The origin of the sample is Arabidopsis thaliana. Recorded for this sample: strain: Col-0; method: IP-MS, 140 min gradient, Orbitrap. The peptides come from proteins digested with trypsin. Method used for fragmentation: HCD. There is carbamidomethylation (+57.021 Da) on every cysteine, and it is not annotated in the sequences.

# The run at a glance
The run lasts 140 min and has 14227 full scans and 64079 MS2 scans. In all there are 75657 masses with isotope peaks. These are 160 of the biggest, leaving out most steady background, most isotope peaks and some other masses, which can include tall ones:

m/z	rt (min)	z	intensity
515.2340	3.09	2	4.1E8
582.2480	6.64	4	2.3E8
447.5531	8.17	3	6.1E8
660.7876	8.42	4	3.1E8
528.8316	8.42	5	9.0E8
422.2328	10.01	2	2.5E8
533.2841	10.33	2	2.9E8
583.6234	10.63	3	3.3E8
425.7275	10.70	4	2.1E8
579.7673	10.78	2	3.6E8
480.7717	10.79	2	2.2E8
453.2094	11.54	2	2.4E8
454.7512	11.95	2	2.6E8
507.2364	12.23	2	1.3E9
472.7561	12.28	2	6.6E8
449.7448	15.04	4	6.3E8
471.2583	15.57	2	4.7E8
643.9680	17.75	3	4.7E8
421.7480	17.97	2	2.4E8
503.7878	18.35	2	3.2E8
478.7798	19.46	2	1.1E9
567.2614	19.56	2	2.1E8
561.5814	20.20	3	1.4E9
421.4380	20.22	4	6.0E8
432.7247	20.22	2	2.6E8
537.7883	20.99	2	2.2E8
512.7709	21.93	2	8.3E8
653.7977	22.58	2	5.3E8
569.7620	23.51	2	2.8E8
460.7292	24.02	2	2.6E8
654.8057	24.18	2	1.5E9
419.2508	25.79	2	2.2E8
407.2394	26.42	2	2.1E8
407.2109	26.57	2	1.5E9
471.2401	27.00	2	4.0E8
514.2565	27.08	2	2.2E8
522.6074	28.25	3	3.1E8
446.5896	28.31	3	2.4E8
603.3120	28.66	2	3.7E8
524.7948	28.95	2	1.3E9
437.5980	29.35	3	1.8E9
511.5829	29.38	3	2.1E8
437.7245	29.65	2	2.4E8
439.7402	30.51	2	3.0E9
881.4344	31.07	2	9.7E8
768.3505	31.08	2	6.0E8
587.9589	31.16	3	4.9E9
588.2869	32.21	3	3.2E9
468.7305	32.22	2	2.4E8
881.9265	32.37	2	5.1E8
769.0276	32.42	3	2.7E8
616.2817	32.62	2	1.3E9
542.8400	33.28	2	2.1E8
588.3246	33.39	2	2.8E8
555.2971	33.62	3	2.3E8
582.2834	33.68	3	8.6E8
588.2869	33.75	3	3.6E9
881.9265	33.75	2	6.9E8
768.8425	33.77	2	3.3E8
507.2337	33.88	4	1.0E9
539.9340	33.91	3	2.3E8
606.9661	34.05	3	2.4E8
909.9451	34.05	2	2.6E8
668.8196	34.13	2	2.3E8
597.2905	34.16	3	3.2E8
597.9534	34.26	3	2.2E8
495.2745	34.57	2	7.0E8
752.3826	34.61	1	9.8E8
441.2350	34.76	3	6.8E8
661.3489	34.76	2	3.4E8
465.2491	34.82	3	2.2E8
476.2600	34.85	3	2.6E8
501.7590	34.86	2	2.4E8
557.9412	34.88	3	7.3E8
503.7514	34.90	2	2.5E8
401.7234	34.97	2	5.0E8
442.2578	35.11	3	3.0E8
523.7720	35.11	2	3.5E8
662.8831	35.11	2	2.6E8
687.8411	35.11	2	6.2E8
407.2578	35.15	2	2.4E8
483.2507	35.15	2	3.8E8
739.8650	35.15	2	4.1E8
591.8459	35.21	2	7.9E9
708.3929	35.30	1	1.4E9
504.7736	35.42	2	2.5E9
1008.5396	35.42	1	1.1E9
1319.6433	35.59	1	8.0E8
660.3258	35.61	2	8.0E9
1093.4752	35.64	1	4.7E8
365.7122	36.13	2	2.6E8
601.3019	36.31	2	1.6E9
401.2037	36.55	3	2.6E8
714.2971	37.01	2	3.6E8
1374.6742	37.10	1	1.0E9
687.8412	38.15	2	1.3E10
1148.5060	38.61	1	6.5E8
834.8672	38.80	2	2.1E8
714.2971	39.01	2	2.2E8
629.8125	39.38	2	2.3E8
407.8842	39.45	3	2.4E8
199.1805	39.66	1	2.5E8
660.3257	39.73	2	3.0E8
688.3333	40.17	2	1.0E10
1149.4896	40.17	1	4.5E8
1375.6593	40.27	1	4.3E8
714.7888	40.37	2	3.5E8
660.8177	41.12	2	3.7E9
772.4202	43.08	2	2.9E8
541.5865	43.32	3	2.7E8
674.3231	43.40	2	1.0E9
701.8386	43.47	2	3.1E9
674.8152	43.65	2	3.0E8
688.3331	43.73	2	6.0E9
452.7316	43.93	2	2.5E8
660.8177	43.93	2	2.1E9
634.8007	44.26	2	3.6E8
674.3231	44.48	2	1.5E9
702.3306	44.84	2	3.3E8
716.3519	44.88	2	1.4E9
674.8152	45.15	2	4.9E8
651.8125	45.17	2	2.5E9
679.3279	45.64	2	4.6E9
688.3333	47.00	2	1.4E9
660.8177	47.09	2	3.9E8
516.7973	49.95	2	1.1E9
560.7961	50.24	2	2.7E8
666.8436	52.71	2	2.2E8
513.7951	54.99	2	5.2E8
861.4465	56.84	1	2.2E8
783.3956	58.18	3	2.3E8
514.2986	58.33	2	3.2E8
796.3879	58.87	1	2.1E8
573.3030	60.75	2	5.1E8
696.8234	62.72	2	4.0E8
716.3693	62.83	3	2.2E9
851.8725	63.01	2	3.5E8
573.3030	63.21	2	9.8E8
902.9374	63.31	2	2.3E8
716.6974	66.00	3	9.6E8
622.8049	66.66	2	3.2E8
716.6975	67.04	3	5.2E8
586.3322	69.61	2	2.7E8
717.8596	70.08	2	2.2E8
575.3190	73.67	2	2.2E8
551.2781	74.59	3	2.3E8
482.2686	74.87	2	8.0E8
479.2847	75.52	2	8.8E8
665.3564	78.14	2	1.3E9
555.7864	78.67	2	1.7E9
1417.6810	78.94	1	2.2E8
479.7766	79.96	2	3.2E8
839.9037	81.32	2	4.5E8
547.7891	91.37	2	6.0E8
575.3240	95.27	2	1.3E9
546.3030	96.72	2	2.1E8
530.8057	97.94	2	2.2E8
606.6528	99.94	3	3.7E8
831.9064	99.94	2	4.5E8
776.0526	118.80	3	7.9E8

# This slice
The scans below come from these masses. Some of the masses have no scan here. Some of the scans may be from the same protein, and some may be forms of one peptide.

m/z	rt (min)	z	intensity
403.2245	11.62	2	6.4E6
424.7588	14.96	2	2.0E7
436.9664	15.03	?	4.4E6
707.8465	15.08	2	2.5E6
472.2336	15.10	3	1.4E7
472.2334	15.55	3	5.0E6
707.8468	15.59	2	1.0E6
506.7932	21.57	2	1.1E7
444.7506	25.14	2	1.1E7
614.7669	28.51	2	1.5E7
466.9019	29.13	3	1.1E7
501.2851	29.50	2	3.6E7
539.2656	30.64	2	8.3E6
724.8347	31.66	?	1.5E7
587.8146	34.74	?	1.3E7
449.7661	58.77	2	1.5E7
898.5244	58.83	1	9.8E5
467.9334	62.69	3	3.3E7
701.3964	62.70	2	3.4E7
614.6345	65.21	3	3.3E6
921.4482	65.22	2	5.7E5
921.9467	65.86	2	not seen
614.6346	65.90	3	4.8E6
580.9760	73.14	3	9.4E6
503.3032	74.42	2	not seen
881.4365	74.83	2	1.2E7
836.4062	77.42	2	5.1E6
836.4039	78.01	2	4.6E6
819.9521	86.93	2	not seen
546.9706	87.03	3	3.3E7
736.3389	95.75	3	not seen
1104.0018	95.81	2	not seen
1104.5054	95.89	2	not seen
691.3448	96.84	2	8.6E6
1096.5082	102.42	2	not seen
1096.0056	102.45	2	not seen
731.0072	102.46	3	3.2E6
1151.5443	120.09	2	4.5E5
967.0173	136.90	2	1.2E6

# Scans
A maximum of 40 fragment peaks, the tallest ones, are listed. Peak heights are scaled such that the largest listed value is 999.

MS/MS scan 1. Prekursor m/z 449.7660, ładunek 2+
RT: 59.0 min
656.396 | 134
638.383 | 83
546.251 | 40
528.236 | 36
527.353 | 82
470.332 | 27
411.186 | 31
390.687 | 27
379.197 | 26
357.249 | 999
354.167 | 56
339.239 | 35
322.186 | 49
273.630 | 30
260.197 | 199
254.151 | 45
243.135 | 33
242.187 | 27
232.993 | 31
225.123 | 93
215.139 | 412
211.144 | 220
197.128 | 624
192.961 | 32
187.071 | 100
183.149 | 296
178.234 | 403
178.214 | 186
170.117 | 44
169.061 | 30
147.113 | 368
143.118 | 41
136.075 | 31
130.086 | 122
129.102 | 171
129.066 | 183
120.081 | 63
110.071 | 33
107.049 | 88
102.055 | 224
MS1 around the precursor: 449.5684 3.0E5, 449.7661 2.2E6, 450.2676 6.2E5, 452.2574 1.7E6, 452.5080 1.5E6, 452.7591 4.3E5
Proposed peptides:
* EIEGIPLK: very strong, 99%
Peak annotations:
147.113 y1
260.197 y2
357.249 y3
470.332 y4
527.353 y5
656.396 y6
243.135 b2
129.102 y1-H2O
130.086 y1-NH3
242.187 y2-H2O
339.239 y3-H2O
638.383 y6-H2O
225.123 b2-H2O
354.167 b3-H2O
411.186 b4-H2O
102.055 a1
215.139 a2
169.061 int(EG-H2O)
183.149 int(IP-CO)
187.071 int(EG)
211.144 int(IP)

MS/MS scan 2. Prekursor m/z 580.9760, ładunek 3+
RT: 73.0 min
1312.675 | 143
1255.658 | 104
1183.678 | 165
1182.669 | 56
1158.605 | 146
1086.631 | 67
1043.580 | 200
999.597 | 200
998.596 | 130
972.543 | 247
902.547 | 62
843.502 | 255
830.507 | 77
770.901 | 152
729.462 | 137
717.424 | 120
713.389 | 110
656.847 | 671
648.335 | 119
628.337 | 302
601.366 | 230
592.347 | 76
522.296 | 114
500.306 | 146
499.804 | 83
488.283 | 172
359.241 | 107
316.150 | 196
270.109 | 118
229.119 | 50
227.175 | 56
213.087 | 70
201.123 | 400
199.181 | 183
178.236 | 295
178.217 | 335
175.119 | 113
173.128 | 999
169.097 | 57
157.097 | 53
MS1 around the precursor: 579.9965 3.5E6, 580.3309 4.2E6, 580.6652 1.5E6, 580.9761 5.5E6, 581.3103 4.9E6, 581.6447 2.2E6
Proposed peptides:
* TVDIGPDAENKIEALR: very strong, 99%
Peak annotations:
175.119 y1
359.241 y3
488.283 y4
601.366 y5
729.462 y6
843.502 y7
972.543 y8
1043.580 y9
522.296 y9++
1158.605 y10
1255.658 y11
628.337 y11++
1312.675 y12
656.847 y12++
713.389 y13++
770.901 y14++
201.123 b2
316.150 b3
648.335 y12-NH3++
173.128 a2
213.087 int(PD)
229.119 int(DI)
270.109 int(GPD)

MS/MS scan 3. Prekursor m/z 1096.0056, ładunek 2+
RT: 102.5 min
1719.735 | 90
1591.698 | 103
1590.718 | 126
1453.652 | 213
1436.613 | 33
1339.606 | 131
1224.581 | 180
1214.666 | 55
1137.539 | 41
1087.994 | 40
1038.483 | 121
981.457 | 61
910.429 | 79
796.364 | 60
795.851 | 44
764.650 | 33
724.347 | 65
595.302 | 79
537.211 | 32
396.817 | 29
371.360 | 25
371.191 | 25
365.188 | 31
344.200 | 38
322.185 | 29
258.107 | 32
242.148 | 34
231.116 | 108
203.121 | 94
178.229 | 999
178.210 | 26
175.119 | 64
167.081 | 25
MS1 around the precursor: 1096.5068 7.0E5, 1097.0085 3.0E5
Proposed peptides:
* MVLQEHNDSVQWECLFR: very strong, 99%
Peak annotations:
175.119 y1
322.185 y2
595.302 y4
724.347 y5
910.429 y6
1038.483 y7
1137.539 y8
1224.581 y9
1339.606 y10
1453.652 y11
1590.718 y12
795.851 y12++
1719.735 y13
231.116 b2
344.200 b3
1436.613 y11-NH3
203.121 a2
242.148 int(LQ)
258.107 int(QE)
371.191 int(LQE)

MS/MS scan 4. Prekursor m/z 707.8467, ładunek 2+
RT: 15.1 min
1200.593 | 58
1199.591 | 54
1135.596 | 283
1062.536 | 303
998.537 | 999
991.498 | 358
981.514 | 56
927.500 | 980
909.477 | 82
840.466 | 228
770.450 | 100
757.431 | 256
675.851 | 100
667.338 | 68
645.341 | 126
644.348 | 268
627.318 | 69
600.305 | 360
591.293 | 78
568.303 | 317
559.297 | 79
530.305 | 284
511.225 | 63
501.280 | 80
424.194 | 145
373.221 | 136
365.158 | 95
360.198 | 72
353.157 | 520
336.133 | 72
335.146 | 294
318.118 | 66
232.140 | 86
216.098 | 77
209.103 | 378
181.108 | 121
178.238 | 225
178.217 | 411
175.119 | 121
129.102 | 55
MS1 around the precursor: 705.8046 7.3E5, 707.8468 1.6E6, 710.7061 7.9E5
Proposed peptides:
* SQHASM[Oxidation]INGLQGR: very strong, 99%
Peak annotations:
175.119 y1
232.140 y2
360.198 y3
530.305 y5
644.348 y6
757.431 y7
991.498 y9
1062.536 y10
1199.591 y11
600.305 y11++
216.098 b2
353.157 b3
424.194 b4
511.225 b5
627.318 y6-NH3
840.466 y8-CH4SO
927.500 y9-CH4SO
998.537 y10-CH4SO
1135.596 y11-CH4SO
568.303 y11-CH4SO++
591.293 y11-H2O++
335.146 b3-H2O
336.133 b3-NH3
675.851 parent-CH4SO++
181.108 int(HA-CO)
209.103 int(HA)
1200.593 y11 isotope

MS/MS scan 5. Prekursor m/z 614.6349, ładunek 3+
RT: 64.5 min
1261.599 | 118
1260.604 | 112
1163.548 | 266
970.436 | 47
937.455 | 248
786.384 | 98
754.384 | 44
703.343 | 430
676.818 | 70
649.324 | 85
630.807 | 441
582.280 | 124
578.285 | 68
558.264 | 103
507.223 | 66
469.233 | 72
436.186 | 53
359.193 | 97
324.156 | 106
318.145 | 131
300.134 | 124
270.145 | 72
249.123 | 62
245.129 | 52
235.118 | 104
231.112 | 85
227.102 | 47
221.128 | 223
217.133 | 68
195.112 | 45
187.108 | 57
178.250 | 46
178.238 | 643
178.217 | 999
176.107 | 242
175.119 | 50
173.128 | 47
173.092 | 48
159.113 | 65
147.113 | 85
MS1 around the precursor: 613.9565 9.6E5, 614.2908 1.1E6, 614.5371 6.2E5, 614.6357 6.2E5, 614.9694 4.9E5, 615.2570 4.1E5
Proposed peptides:
* FTSVFPPEPHPVACEK: very strong, 99%
Peak annotations:
147.113 y1
436.186 y3
507.223 y4
703.343 y6
937.455 y8
469.233 y8++
1163.548 y10
582.280 y10++
1260.604 y11
630.807 y11++
249.123 b2
231.112 b2-H2O
318.145 b3-H2O
221.128 a2
159.113 int(SV-CO)
187.108 int(SV)
195.112 int(PP)
217.133 int(FP-CO)
227.102 int(PE)
235.118 int(PH)
245.129 int(FP)
324.156 int(PPE)
558.264 int(PPEPH)
1261.599 y11 isotope

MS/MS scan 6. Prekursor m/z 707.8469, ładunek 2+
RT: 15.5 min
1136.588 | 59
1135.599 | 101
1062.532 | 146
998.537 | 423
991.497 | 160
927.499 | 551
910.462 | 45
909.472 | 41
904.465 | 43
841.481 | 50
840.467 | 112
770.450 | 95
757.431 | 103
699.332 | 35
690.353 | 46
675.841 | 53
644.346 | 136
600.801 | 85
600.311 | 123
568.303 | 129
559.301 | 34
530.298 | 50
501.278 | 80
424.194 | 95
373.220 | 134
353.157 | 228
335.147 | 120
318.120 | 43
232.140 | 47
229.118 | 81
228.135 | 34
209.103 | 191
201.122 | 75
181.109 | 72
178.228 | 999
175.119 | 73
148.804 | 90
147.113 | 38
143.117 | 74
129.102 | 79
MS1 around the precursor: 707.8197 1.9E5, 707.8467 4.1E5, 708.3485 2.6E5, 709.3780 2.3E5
The same precursor as scan 4 and at about the same time. Shared peaks include scan 4's b4, y1, y2, y5, y6, y7, y9 and y10.
Proposed peptides:
* SQHASM[Oxidation]INGLQGR: very strong, 99%
Peak annotations:
175.119 y1
232.140 y2
530.298 y5
644.346 y6
757.431 y7
904.465 y8
991.497 y9
1062.532 y10
353.157 b3
424.194 b4
840.467 y8-CH4SO
927.499 y9-CH4SO
998.537 y10-CH4SO
1135.599 y11-CH4SO
335.147 b3-H2O
699.332 parent-NH3++

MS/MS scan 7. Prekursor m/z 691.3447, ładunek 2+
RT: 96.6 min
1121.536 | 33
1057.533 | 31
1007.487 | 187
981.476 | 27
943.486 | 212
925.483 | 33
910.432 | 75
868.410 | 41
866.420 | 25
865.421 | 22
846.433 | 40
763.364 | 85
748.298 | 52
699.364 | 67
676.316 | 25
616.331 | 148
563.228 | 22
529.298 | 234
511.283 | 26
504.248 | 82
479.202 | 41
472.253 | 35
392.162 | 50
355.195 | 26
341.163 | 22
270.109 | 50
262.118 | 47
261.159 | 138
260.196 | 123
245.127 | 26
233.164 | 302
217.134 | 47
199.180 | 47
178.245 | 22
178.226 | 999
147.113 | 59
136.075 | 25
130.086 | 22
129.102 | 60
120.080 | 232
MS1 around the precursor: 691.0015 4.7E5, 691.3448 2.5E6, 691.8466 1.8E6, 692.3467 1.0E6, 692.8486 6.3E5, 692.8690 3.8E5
Proposed peptides:
* LFNPFM[Oxidation]SPGDLK: very strong, 99%
Peak annotations:
147.113 y1
260.196 y2
529.298 y5
616.331 y6
763.364 y7
910.432 y8
1007.487 y9
504.248 y9++
1121.536 y10
261.159 b2
472.253 b4
129.102 y1-H2O
130.086 y1-NH3
511.283 y5-H2O
699.364 y7-CH4SO
846.433 y8-CH4SO
943.486 y9-CH4SO
1057.533 y10-CH4SO
233.164 a2
217.134 int(PF-CO)
245.127 int(PF)
262.118 int(FN)
270.109 int(PGD)
392.162 int(PFM[Oxidation])
120.080 Imm-F

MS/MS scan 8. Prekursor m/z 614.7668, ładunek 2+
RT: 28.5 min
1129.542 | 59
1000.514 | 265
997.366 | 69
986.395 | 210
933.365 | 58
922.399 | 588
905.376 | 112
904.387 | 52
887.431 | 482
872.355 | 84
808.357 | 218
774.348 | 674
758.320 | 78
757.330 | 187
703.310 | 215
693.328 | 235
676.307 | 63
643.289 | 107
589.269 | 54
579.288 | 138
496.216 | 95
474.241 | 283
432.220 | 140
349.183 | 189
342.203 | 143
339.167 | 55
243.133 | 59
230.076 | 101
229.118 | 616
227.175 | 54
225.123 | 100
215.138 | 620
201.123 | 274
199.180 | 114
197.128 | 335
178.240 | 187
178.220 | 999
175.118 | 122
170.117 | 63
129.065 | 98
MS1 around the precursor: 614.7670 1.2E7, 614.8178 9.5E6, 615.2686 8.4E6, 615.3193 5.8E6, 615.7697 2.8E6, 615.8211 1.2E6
Proposed peptides:
* EINDNFM[Oxidation]SSR: very strong, 99%
Peak annotations:
175.118 y1
349.183 y3
496.216 y4
643.289 y5
757.330 y6
872.355 y7
986.395 y8
243.133 b2
432.220 y4-CH4SO
579.288 y5-CH4SO
693.328 y6-CH4SO
808.357 y7-CH4SO
922.399 y8-CH4SO
225.123 b2-H2O
339.167 b3-H2O
215.138 a2
Likely also present: VEIIANDQGNR (2+), giving b2 229.118, b3 342.203, y4 474.241, y5 589.269, y6 703.310, y7 774.348, y8 887.431, y9 1000.514

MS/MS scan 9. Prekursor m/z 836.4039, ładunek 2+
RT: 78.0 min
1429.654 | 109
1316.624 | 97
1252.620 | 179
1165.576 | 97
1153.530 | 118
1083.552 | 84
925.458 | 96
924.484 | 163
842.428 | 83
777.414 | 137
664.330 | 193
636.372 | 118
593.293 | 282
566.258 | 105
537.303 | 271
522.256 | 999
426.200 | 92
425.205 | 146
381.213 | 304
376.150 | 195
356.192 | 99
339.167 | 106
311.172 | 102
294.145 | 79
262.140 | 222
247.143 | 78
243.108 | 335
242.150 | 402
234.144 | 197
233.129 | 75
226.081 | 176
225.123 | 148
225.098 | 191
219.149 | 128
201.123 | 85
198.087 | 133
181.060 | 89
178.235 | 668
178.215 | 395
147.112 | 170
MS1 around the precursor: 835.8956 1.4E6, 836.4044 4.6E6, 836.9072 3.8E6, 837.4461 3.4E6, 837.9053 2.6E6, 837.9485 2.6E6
Proposed peptides:
* QNISSAM[Oxidation]FLAAPYDK: very strong, 99%
Peak annotations:
147.112 y1
262.140 y2
425.205 y3
522.256 y4
593.293 y5
664.330 y6
777.414 y7
924.484 y8
1316.624 y12
243.108 b2
356.192 b3
1252.620 y12-CH4SO
225.098 b2-H2O
226.081 b2-NH3
339.167 b3-NH3
426.200 b4-NH3
201.123 int(IS)
376.150 int(PYD)
Likely also present: LQFENNCEVGVFSK (2+), giving y2 234.144, b2 242.150, y3 381.213, y5 537.303, y6 636.372, y10 1153.530

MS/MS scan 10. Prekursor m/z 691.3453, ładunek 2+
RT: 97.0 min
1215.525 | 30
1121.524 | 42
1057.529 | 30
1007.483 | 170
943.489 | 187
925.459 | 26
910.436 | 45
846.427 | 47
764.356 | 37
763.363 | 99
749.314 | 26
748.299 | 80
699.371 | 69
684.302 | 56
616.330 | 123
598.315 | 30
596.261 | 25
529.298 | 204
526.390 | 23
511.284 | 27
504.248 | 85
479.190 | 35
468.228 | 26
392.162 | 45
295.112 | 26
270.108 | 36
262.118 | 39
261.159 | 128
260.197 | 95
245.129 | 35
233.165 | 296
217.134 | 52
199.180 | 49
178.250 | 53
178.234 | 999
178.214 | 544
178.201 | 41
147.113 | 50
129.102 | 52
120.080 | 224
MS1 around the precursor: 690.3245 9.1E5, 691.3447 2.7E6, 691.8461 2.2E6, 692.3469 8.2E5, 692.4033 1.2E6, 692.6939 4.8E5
Same precursor as scan 7 and at about the same time. Recurring here: that scan's y1, y2, y5, y6, y7, y8, y9++ and y10.
Proposed peptides:
* LFNPFM[Oxidation]SPGDLK: very strong, 99%
Peak annotations:
147.113 y1
260.197 y2
529.298 y5
616.330 y6
763.363 y7
910.436 y8
504.248 y9++
1121.524 y10
261.159 b2
129.102 y1-H2O
511.284 y5-H2O
598.315 y6-H2O
699.371 y7-CH4SO
943.489 y9-CH4SO
1057.529 y10-CH4SO
233.165 a2
270.108 int(PGD)
392.162 int(PFM[Oxidation])
120.080 Imm-F

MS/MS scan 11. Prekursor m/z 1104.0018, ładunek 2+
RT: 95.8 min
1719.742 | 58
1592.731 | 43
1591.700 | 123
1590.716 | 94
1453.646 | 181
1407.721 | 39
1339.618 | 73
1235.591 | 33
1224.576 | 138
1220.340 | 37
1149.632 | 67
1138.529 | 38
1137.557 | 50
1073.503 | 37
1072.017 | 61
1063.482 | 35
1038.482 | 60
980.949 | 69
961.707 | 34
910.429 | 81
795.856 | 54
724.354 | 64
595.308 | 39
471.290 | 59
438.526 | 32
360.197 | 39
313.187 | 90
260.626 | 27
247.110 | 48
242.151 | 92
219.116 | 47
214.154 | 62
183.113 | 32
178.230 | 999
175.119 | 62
Compared with scan 3, this peptide measures about 15.99 Da heavier. Shared peaks include that scan's y7, y8, y9, y10, y11, y12, y12++ and y13. Shifted by that mass: that scan's b2 to 247.110, b3 to 360.197.
Proposed peptides:
* M[Oxidation]VLQEHNDSVQWECLFR: very strong, 99%
Peak annotations:
175.119 y1
595.308 y4
724.354 y5
910.429 y6
1038.482 y7
1137.557 y8
1224.576 y9
1339.618 y10
1453.646 y11
1590.716 y12
795.856 y12++
1719.742 y13
980.949 y15++
247.110 b2
360.197 b3
183.113 b2-CH4SO
219.116 a2

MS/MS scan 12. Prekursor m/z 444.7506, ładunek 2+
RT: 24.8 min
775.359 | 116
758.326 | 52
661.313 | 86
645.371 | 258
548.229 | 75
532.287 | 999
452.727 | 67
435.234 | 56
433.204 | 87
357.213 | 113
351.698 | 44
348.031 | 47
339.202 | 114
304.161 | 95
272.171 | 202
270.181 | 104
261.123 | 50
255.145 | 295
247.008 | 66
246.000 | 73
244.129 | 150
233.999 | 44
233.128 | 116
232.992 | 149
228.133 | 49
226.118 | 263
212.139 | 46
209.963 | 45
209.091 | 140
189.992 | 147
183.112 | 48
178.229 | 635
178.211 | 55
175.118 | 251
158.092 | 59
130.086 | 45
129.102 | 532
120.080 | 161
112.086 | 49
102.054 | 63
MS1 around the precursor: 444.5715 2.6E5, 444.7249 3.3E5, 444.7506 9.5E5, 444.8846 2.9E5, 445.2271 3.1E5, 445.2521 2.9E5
Proposed peptides:
* DKLPYPR: very strong, 99%
Peak annotations:
175.118 y1
272.171 y2
435.234 y3
532.287 y4
645.371 y5
244.129 b2
357.213 b3
158.092 y1-NH3
255.145 y2-NH3
226.118 b2-H2O
339.202 b3-H2O
233.128 int(PY-CO)
261.123 int(PY)
112.086 Imm-R-NH3

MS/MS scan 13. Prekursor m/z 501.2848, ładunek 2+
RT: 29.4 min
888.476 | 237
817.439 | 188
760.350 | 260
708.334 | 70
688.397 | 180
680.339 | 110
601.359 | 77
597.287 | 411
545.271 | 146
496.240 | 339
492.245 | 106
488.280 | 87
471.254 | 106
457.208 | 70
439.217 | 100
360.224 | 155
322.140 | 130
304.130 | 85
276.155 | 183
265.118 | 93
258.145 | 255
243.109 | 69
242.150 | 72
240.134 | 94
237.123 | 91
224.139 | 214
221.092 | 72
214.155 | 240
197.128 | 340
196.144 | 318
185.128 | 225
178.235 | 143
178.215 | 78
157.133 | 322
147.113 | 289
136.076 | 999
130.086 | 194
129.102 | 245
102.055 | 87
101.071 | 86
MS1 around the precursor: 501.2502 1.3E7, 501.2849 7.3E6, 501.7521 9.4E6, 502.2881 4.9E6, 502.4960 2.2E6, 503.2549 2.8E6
Proposed peptides:
* IAESLQNVK: very strong, 99%
Peak annotations:
147.113 y1
360.224 y3
488.280 y4
601.359 y5
688.397 y6
817.439 y7
888.476 y8
185.128 b2
129.102 y1-H2O
130.086 y1-NH3
471.254 y4-NH3
157.133 a2
101.071 Imm-Q
102.055 Imm-E

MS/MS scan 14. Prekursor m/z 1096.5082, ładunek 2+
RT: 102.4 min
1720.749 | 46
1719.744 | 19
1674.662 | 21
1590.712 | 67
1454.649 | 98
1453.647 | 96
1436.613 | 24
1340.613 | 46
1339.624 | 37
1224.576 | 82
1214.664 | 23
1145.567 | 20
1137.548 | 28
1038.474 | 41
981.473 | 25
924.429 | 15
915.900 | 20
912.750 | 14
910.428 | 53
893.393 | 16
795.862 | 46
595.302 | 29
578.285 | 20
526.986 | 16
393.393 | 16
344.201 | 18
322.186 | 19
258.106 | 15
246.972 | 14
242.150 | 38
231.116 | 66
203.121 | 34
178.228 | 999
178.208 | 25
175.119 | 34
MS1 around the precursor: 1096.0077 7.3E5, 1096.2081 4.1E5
Proposed peptides:
* MVLQEHNDSVQWECLFR at M+1: very strong, 99%
Peak annotations:
175.119 y1
322.186 y2
595.302 y4
910.428 y6
1038.474 y7
1137.548 y8
1224.576 y9
1339.624 y10
1453.647 y11
1590.712 y12
795.862 y12++
1719.744 y13
231.116 b2
344.201 b3
578.285 y4-NH3
893.393 y6-NH3
1436.613 y11-NH3
915.900 y14-NH3++
203.121 a2
1454.649 y11 isotope
1720.749 y13 isotope

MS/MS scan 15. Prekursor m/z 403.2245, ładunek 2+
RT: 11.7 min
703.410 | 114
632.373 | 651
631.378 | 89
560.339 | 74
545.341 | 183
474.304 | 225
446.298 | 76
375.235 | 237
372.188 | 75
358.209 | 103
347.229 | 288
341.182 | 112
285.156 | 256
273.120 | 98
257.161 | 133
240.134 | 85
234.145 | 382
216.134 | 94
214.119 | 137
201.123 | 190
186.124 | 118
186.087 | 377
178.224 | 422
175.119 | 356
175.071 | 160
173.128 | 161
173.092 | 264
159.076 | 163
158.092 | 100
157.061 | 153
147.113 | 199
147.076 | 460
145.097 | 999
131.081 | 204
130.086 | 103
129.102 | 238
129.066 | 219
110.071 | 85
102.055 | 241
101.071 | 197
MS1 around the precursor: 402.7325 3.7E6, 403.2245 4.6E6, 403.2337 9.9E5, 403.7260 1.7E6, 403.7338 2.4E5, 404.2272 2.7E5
Proposed peptides:
* SSANVLSK: very strong, 99%
Peak annotations:
147.113 y1
234.145 y2
347.229 y3
446.298 y4
560.339 y5
631.378 y6
175.071 b2
129.102 y1-H2O
130.086 y1-NH3
216.134 y2-H2O
157.061 b2-H2O
147.076 a2
273.120 int(SAN)
285.156 int(ANV)
372.188 int(SANV)

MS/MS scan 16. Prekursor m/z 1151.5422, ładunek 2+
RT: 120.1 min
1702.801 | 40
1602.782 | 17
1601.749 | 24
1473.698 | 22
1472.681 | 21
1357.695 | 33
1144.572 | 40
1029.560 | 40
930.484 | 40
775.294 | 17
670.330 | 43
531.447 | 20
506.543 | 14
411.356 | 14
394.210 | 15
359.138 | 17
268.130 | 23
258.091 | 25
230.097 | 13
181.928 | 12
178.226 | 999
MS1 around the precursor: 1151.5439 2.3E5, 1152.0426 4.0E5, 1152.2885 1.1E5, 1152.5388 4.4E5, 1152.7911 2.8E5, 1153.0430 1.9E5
Proposed peptides:
* GIPCTATEDNVDVFIGGYAFR: strong, 90%
Peak annotations:
670.330 y6
930.484 y8
1029.560 y9
1144.572 y10
1357.695 y12
1601.749 y14
1702.801 y15

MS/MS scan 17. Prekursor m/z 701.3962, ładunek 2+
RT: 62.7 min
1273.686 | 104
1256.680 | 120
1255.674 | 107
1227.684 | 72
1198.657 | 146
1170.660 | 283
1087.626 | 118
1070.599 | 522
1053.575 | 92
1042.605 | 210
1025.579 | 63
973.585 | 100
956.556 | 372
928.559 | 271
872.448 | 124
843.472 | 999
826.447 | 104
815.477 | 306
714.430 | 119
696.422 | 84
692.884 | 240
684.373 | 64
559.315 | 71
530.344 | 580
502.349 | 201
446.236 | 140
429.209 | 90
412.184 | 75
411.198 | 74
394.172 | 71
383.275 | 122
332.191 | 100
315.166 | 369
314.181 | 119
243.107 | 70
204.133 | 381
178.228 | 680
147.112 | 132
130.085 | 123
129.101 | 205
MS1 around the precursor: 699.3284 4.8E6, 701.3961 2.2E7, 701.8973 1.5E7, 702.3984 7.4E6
Proposed peptides:
* RLLFPSELNQGK: very strong, 99%
Peak annotations:
147.112 y1
204.133 y2
332.191 y3
446.236 y4
559.315 y5
872.448 y8
383.275 b3
530.344 b4
714.430 b6
843.472 b7
956.556 b8
1070.599 b9
1198.657 b10
1255.674 b11
129.101 y1-H2O
130.085 y1-NH3
314.181 y3-H2O
315.166 y3-NH3
429.209 y4-NH3
1227.684 y11-H2O
696.422 b6-H2O
826.447 b7-NH3
1053.575 b9-NH3
502.349 a4
815.477 a7
928.559 a8
1042.605 a9
1170.660 a10
692.884 parent-NH3++
243.107 int(NQ)
1256.680 b11 isotope

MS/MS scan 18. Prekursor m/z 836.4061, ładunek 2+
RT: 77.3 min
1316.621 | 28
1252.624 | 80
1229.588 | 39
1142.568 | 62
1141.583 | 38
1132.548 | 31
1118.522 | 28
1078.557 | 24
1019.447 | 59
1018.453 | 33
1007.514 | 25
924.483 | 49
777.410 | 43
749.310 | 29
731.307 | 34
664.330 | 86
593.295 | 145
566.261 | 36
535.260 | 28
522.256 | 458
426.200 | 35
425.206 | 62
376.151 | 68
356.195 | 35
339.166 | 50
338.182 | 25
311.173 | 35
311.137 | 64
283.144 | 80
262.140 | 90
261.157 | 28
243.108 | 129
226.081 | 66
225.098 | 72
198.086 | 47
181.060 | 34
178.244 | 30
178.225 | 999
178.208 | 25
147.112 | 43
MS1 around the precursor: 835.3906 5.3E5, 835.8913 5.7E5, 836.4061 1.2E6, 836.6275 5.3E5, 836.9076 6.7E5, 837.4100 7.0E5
Same precursor as scan 9. Shared peaks include that scan's y2, y3, y4, y5, y6, y7, y8 and y12.
Proposed peptides:
* QNISSAM[Oxidation]FLAAPYDK: very strong, 99%
Peak annotations:
147.112 y1
262.140 y2
425.206 y3
522.256 y4
593.295 y5
664.330 y6
777.410 y7
924.483 y8
1142.568 y10
1229.588 y11
1316.621 y12
243.108 b2
356.195 b3
1007.514 y9-CH4SO
1078.557 y10-CH4SO
1252.624 y12-CH4SO
225.098 b2-H2O
226.081 b2-NH3
338.182 b3-H2O
339.166 b3-NH3
426.200 b4-NH3
731.307 b7-NH3
1132.548 b11-H2O
376.151 int(PYD)

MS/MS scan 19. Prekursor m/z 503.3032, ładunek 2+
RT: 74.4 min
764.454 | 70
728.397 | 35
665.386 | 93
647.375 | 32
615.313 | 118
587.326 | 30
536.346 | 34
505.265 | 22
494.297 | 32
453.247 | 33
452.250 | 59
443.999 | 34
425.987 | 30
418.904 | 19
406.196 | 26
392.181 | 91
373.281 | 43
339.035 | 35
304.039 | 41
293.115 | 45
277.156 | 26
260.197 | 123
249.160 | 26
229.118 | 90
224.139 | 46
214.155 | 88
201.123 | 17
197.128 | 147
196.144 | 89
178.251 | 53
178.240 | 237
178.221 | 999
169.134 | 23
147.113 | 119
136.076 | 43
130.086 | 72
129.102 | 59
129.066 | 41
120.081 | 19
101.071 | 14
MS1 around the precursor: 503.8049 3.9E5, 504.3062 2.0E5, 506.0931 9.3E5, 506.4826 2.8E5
Proposed peptides:
* QIVEYILK: very strong, 99%
Peak annotations:
147.113 y1
260.197 y2
373.281 y3
536.346 y4
665.386 y5
764.454 y6
129.102 y1-H2O
130.086 y1-NH3
647.375 y5-H2O
224.139 b2-H2O
452.250 b4-H2O
615.313 b5-H2O
728.397 b6-H2O
101.071 a1
214.155 a2
494.297 parent-H2O++
392.181 int(VEY)
406.196 int(EYI)
505.265 int(IVEY)
136.076 Imm-Y

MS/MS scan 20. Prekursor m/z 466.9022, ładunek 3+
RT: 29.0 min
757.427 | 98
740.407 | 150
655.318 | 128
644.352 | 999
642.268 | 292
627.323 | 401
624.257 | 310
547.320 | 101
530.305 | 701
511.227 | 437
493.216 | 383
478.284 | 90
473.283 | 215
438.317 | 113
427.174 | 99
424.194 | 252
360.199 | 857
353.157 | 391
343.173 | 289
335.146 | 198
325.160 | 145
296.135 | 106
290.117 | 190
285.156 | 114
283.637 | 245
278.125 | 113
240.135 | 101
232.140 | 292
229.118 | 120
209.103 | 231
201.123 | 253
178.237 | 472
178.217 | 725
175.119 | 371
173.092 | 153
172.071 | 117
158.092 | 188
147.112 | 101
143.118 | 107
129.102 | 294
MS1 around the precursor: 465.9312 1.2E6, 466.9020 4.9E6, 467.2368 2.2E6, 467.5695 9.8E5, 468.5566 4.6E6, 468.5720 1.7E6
Against scan 4, the neutral mass is about 15.99 Da lighter. Shared peaks include scan 4's b4, b5, y1, y2, y3, y5, y6 and y7.
Proposed peptides:
* SQHASMINGLQGR: very strong, 99%
Peak annotations:
175.119 y1
232.140 y2
360.199 y3
473.283 y4
530.305 y5
644.352 y6
757.427 y7
353.157 b3
424.194 b4
511.227 b5
642.268 b6
158.092 y1-NH3
343.173 y3-NH3
627.323 y6-NH3
740.407 y7-NH3
335.146 b3-H2O
493.216 b5-H2O
624.257 b6-H2O
325.160 a3
172.071 int(NG)
209.103 int(HA)
278.125 int(HAS-H2O)
285.156 int(ING)
290.117 int(ASM)
296.135 int(HAS)
427.174 int(HASM)

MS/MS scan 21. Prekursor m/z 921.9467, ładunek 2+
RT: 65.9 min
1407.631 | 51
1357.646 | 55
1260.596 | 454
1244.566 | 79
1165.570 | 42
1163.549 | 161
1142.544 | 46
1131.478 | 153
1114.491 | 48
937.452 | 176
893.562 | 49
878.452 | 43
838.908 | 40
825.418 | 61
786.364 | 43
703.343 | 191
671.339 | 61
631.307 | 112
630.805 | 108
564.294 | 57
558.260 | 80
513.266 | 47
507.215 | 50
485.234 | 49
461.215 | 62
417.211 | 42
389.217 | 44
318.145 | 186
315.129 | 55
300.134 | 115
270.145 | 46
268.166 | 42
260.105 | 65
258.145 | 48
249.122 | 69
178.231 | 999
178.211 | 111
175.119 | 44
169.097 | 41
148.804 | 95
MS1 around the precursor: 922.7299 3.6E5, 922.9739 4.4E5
Proposed peptides:
* FTSVFPPEPHPVACEK at M+1: strong, 90%
Peak annotations:
507.215 y4
703.343 y6
937.452 y8
1163.549 y10
1260.596 y11
630.805 y11++
249.122 b2
258.145 y2-H2O
838.908 y15-H2O++
318.145 b3-H2O
417.211 b4-H2O
268.166 int(PVA)
461.215 int(PEPH)
631.307 y11++ isotope

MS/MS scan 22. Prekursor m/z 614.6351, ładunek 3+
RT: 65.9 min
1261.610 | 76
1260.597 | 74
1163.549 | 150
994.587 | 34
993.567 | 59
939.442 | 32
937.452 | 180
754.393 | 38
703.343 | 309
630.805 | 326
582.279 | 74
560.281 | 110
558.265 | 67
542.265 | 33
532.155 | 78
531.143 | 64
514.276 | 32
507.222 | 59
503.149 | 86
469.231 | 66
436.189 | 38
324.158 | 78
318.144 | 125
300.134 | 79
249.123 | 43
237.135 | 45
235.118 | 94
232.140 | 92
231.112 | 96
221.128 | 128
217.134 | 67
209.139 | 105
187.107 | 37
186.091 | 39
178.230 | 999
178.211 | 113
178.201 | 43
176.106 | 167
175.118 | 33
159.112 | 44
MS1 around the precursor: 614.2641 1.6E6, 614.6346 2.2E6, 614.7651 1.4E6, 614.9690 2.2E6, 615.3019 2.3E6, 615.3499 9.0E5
The same precursor as scan 5. The peaks in common include that scan's y4, y6, y8, y8++, y10, y10++, y11 and y11++.
Proposed peptides:
* FTSVFPPEPHPVACEK: strong, 90%
Peak annotations:
436.189 y3
507.222 y4
703.343 y6
937.452 y8
469.231 y8++
1163.549 y10
582.279 y10++
1260.597 y11
630.805 y11++
249.123 b2
231.112 b2-H2O
318.144 b3-H2O
221.128 a2
324.158 int(PPE)
558.265 int(PPEPH)
1261.610 y11 isotope

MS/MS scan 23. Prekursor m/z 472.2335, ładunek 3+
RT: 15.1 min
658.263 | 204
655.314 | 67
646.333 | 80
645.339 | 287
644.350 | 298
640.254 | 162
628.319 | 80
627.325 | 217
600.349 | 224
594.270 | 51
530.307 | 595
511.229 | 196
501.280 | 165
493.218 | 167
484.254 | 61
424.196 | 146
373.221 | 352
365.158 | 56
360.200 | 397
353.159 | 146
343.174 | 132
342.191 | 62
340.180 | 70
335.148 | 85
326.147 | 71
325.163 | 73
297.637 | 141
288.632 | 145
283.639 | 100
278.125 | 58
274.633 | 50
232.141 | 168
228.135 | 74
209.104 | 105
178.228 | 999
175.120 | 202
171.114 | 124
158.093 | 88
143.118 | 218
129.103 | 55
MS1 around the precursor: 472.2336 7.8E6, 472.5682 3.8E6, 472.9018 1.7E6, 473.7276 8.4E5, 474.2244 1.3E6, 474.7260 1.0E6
The same neutral mass as scan 4, at another charge and at about the same time. Recurring here: that scan's b3, b4, b5, y1, y2, y3, y5 and y6.
Proposed peptides:
* SQHASM[Oxidation]INGLQGR: very strong, 99%
Peak annotations:
175.120 y1
232.141 y2
360.200 y3
530.307 y5
644.350 y6
353.159 b3
424.196 b4
511.229 b5
658.263 b6
158.093 y1-NH3
342.191 y3-H2O
343.174 y3-NH3
627.325 y6-NH3
335.148 b3-H2O
493.218 b5-H2O
594.270 b6-CH4SO
640.254 b6-H2O
325.163 a3
143.118 int(GL-CO)
171.114 int(GL)
209.104 int(HA)
228.135 int(IN)

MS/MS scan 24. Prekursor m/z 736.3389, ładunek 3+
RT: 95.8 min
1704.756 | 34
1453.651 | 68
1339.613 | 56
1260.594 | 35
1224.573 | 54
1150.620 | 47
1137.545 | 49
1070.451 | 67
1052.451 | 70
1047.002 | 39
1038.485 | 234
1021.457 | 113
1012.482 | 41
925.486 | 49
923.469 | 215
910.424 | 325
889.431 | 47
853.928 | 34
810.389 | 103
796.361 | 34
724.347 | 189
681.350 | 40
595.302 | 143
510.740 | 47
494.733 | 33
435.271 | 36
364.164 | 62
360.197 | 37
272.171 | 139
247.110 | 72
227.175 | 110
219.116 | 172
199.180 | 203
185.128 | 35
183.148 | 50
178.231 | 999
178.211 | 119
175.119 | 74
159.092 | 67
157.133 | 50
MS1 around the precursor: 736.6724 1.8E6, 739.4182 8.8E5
The same neutral mass as scan 11, in a different charge state and at about the same time. Shared peaks include scan 11's y4, y5, y6, y7, y8, y9, y10 and y11.
Proposed peptides:
* M[Oxidation]VLQEHNDSVQWECLFR: very strong, 99%
Peak annotations:
175.119 y1
435.271 y3
595.302 y4
724.347 y5
910.424 y6
1038.485 y7
1137.545 y8
1224.573 y9
1339.613 y10
1453.651 y11
247.110 b2
360.197 b3
1070.451 b9
1021.457 y7-NH3
510.740 y7-H2O++
1052.451 b9-H2O
219.116 a2
159.092 Imm-W

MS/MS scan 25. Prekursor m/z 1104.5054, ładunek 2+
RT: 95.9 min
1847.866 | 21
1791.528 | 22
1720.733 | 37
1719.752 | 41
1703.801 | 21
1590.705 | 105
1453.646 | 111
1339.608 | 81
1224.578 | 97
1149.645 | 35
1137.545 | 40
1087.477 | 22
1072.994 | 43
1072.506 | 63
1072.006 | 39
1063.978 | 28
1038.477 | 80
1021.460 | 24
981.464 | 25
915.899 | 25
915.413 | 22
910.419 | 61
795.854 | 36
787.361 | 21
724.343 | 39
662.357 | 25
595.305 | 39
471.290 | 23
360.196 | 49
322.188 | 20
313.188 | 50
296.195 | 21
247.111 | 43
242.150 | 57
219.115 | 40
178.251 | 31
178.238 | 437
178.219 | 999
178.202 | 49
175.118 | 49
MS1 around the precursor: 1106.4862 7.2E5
Proposed peptides:
* M[Oxidation]VLQEHNDSVQWECLFR at M+1: very strong, 99%
Peak annotations:
175.118 y1
322.188 y2
595.305 y4
724.343 y5
910.419 y6
1038.477 y7
1137.545 y8
1224.578 y9
1339.608 y10
1453.646 y11
1590.705 y12
795.854 y12++
1719.752 y13
247.111 b2
360.196 b3
1021.460 y7-NH3
915.413 y14-H2O++
915.899 y14-NH3++
296.195 b3-CH4SO
219.115 a2
1072.006 parent-CH4SO++
1072.506 parent-CH4SO++ isotope

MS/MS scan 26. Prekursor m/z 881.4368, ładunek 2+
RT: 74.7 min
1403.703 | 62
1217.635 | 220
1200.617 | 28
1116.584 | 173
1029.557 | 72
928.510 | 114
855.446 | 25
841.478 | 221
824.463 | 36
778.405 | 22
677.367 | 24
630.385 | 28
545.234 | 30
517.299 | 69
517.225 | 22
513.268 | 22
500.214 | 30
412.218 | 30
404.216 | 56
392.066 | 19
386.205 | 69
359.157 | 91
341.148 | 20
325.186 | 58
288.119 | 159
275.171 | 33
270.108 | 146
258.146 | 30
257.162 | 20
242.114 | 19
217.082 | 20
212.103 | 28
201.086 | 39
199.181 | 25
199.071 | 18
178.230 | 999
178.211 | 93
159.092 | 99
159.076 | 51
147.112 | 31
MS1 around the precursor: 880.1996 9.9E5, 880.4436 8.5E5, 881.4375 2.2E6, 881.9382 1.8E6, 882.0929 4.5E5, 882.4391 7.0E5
Proposed peptides:
* ASEAWTSTSPNLLEQK: very strong, 99%
Peak annotations:
147.112 y1
275.171 y2
404.216 y3
517.299 y4
630.385 y5
841.478 y7
928.510 y8
1029.557 y9
1116.584 y10
1217.635 y11
1403.703 y12
159.076 b2
288.119 b3
359.157 b4
545.234 b5
257.162 y2-H2O
258.146 y2-NH3
386.205 y3-H2O
824.463 y7-NH3
1200.617 y11-NH3
270.108 b3-H2O
341.148 b4-H2O
199.071 int(SE-H2O)
201.086 int(EA)
212.103 int(PN)
217.082 int(SE)
325.186 int(PNL)
412.218 int(SPNL)
159.092 Imm-W

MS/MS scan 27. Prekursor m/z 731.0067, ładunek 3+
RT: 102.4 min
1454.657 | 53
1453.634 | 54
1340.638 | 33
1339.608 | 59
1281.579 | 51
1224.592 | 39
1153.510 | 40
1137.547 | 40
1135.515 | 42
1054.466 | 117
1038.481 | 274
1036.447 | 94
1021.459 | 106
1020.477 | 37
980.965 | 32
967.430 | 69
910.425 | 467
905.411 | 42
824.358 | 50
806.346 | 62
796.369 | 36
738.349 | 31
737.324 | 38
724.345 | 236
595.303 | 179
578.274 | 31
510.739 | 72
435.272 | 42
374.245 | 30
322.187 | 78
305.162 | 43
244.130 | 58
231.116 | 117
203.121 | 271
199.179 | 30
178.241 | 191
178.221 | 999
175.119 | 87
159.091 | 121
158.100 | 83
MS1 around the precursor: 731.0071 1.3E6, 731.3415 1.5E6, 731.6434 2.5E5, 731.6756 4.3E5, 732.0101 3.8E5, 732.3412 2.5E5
The same neutral mass as scan 3, at another charge and at about the same time. Recurring here: that scan's y4, y5, y6, y7, y8, y9, y10 and y11.
Proposed peptides:
* MVLQEHNDSVQWECLFR: very strong, 99%
Peak annotations:
175.119 y1
322.187 y2
435.272 y3
595.303 y4
724.345 y5
910.425 y6
1038.481 y7
1137.547 y8
1224.592 y9
1339.608 y10
1453.634 y11
980.965 y15++
231.116 b2
738.349 b6
967.430 b8
1054.466 b9
1281.579 b11
305.162 y2-NH3
578.274 y4-NH3
1020.477 y7-H2O
1021.459 y7-NH3
510.739 y7-H2O++
1036.447 b9-H2O
1135.515 b10-H2O
203.121 a2
159.091 Imm-W

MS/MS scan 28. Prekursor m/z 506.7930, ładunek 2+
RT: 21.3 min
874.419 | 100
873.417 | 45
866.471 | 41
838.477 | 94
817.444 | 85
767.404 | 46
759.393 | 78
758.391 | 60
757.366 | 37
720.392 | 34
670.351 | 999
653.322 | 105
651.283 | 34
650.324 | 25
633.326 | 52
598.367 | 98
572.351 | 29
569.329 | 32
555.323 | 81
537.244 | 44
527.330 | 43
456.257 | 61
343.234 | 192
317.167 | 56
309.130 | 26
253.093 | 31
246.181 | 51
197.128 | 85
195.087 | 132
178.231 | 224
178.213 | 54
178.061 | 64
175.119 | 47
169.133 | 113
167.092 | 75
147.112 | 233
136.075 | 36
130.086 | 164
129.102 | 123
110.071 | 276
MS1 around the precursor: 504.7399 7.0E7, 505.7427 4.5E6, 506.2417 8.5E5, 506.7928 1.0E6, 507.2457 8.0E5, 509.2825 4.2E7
Proposed peptides:
* REIGVDPVK: very strong, 99%
Peak annotations:
147.112 y1
246.181 y2
343.234 y3
456.257 b4
555.323 b5
670.351 b6
767.404 b7
866.471 b8
129.102 y1-H2O
130.086 y1-NH3
653.322 b6-NH3
527.330 a5
838.477 a8
169.133 int(PV-CO)
197.128 int(PV)

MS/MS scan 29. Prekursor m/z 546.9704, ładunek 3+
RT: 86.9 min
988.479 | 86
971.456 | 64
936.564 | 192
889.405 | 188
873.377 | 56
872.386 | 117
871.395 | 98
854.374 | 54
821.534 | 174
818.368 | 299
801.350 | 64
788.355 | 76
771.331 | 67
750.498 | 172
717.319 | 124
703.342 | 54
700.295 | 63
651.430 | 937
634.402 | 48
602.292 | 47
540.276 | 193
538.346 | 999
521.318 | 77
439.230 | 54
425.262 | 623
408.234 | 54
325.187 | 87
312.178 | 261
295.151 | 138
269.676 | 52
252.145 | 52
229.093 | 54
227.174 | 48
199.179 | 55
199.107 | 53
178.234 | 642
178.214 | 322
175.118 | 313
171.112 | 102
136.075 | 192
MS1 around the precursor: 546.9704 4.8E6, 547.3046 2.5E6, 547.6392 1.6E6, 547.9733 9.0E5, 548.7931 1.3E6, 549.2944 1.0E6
Proposed peptides:
* TPLNNYDAVILLHR: strong, 95%
Peak annotations:
175.118 y1
312.178 y2
425.262 y3
538.346 y4
269.676 y4++
651.430 y5
750.498 y6
821.534 y7
936.564 y8
199.107 b2
540.276 b5
703.342 b6
818.368 b7
889.405 b8
988.479 b9
295.151 y2-NH3
408.234 y3-NH3
521.318 y4-NH3
634.402 y5-NH3
871.395 b8-H2O
872.386 b8-NH3
971.456 b9-NH3
171.112 a2
199.179 int(IL-CO)
227.174 int(IL)
229.093 int(NN)
325.187 int(PLN)
439.230 int(PLNN)
602.292 int(PLNNY)
717.319 int(PLNNYD)
136.075 Imm-Y

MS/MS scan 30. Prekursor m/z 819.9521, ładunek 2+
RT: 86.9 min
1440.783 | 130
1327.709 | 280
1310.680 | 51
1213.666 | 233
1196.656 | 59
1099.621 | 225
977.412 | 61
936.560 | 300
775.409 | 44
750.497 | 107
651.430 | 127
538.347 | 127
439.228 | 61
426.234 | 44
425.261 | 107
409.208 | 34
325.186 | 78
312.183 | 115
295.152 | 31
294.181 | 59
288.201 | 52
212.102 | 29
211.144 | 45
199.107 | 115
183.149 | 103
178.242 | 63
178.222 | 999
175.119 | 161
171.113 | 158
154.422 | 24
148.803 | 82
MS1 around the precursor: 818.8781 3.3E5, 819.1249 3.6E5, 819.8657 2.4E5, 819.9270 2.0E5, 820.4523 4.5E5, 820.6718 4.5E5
Same neutral mass as scan 29, at another charge and at about the same time. Recurring here: that scan's b2, y1, y3, y4, y5, y6 and y8.
Proposed peptides:
* TPLNNYDAVILLHR: very strong, 99%
Peak annotations:
175.119 y1
425.261 y3
538.347 y4
651.430 y5
750.497 y6
936.560 y8
1099.621 y9
1213.666 y10
1440.783 y12
199.107 b2
426.234 b4
295.152 y2-NH3
294.181 b3-H2O
409.208 b4-NH3
171.113 a2
183.149 int(PL-CO)
211.144 int(PL)
325.186 int(PLN)
439.228 int(PLNN)

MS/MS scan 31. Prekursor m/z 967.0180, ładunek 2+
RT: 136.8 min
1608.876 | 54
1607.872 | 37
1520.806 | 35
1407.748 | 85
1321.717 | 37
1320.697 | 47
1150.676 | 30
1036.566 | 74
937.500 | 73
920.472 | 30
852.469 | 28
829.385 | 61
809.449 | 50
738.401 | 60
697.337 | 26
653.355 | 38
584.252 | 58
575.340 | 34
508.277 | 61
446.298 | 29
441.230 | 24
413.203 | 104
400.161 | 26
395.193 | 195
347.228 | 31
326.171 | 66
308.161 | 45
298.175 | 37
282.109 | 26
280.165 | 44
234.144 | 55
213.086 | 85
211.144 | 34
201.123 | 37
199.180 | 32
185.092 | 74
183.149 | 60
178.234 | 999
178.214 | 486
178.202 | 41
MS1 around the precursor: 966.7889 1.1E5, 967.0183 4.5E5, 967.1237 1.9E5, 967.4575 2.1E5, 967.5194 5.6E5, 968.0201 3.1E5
Proposed peptides:
* DPISLSGNLVQAYEVLSK: very strong, 99%
Peak annotations:
234.144 y2
347.228 y3
446.298 y4
575.340 y5
738.401 y6
809.449 y7
937.500 y8
1036.566 y9
1407.748 y13
1607.872 y15
213.086 b2
326.171 b3
413.203 b4
920.472 y8-NH3
852.469 y16-NH3++
308.161 b3-H2O
395.193 b4-H2O
508.277 b5-H2O
185.092 a2
298.175 a3
1608.876 y15 isotope

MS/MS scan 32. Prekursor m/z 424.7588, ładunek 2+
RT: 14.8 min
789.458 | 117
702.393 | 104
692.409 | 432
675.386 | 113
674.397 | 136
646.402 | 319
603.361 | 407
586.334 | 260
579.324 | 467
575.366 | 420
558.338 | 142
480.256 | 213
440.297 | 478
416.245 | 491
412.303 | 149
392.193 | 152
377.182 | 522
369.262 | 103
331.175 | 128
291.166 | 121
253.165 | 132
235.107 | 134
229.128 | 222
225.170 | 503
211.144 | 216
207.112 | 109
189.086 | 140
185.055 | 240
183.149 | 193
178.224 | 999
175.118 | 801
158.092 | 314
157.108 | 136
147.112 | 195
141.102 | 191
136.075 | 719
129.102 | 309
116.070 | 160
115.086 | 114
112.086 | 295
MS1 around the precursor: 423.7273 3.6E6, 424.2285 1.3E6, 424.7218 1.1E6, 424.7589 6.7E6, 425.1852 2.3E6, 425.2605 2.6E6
Proposed peptides:
* RLVAYAR: very strong, 99%
Peak annotations:
175.118 y1
480.256 y4
579.324 y5
692.409 y6
369.262 b3
440.297 b4
603.361 b5
674.397 b6
157.108 y1-H2O
158.092 y1-NH3
229.128 y2-NH3
392.193 y3-NH3
675.386 y6-NH3
253.165 b2-NH3
586.334 b5-NH3
412.303 a4
575.366 a5
646.402 a6
416.245 parent-NH3++
207.112 int(AY-CO)
235.107 int(AY)
112.086 Imm-R-NH3
136.075 Imm-Y

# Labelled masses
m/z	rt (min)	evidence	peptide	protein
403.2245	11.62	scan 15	SSANVLSK	Nucleolar protein (Q0WVM5)
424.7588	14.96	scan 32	RLVAYAR	Nucleolar protein (Q0WVM5)
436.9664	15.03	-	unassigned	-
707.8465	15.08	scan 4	SQHASM[Oxidation]INGLQGR	Nucleolar protein (Q0WVM5)
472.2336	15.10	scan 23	SQHASM[Oxidation]INGLQGR	Nucleolar protein (Q0WVM5)
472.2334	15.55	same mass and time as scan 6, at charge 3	SQHASM[Oxidation]INGLQGR	Nucleolar protein (Q0WVM5)
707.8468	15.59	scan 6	SQHASM[Oxidation]INGLQGR	Nucleolar protein (Q0WVM5)
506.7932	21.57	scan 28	REIGVDPVK	Nucleolar protein (Q0WVM5)
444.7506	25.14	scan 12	DKLPYPR	Nucleolar protein (Q0WVM5)
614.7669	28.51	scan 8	EINDNFM[Oxidation]SSR	Nucleolar protein (Q0WVM5)
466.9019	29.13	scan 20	SQHASMINGLQGR	Nucleolar protein (Q0WVM5)
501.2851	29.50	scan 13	IAESLQNVK	Nucleolar protein (Q0WVM5)
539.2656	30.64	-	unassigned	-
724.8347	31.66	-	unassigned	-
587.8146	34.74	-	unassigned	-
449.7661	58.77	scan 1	EIEGIPLK	Nucleolar protein (Q0WVM5)
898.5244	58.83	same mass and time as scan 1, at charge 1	EIEGIPLK	Nucleolar protein (Q0WVM5)
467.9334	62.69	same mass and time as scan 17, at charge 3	RLLFPSELNQGK	Nucleolar protein (Q0WVM5)
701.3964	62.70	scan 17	RLLFPSELNQGK	Nucleolar protein (Q0WVM5)
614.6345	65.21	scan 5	FTSVFPPEPHPVACEK	Nucleolar protein (Q0WVM5)
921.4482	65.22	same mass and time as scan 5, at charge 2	FTSVFPPEPHPVACEK	Nucleolar protein (Q0WVM5)
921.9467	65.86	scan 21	FTSVFPPEPHPVACEK at M+1	Nucleolar protein (Q0WVM5)
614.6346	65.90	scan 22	FTSVFPPEPHPVACEK	Nucleolar protein (Q0WVM5)
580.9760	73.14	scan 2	TVDIGPDAENKIEALR	Nucleolar protein (Q0WVM5)
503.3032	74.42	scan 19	QIVEYILK	Nucleolar protein (Q0WVM5)
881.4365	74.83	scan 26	ASEAWTSTSPNLLEQK	Nucleolar protein (Q0WVM5)
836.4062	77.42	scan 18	QNISSAM[Oxidation]FLAAPYDK	Nucleolar protein (Q0WVM5)
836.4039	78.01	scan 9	QNISSAM[Oxidation]FLAAPYDK	Nucleolar protein (Q0WVM5)
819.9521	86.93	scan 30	TPLNNYDAVILLHR	Nucleolar protein (Q0WVM5)
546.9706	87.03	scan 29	TPLNNYDAVILLHR	Nucleolar protein (Q0WVM5)
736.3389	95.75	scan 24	M[Oxidation]VLQEHNDSVQWECLFR	Nucleolar protein (Q0WVM5)
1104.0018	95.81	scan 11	M[Oxidation]VLQEHNDSVQWECLFR	Nucleolar protein (Q0WVM5)
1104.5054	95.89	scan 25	M[Oxidation]VLQEHNDSVQWECLFR at M+1	Nucleolar protein (Q0WVM5)
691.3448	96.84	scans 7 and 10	LFNPFM[Oxidation]SPGDLK	Nucleolar protein (Q0WVM5)
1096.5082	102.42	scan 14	MVLQEHNDSVQWECLFR at M+1	Nucleolar protein (Q0WVM5)
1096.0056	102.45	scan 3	MVLQEHNDSVQWECLFR	Nucleolar protein (Q0WVM5)
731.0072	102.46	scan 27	MVLQEHNDSVQWECLFR	Nucleolar protein (Q0WVM5)
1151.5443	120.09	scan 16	GIPCTATEDNVDVFIGGYAFR	Nucleolar protein (Q0WVM5)
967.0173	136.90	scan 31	DPISLSGNLVQAYEVLSK	Nucleolar protein (Q0WVM5)

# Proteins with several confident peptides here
- Scans 1, 2, 3, 4, 5, 6, 7, 8, 9, 10, 11, 12, 13, 14, 15, 16, 17, 18, 19, 20, 21, 22, 23, 24, 25, 26, 27, 28, 29, 30, 31 and 32: 19 peptides of Nucleolar protein (At1g63810, Q0WVM5). These scans cover residues 473-488, 526-533, 560-577, 581-588, 601-616, 663-692, 706-714, 727-739, 824-833, 841-936 and 946-957 of its 1053 residues.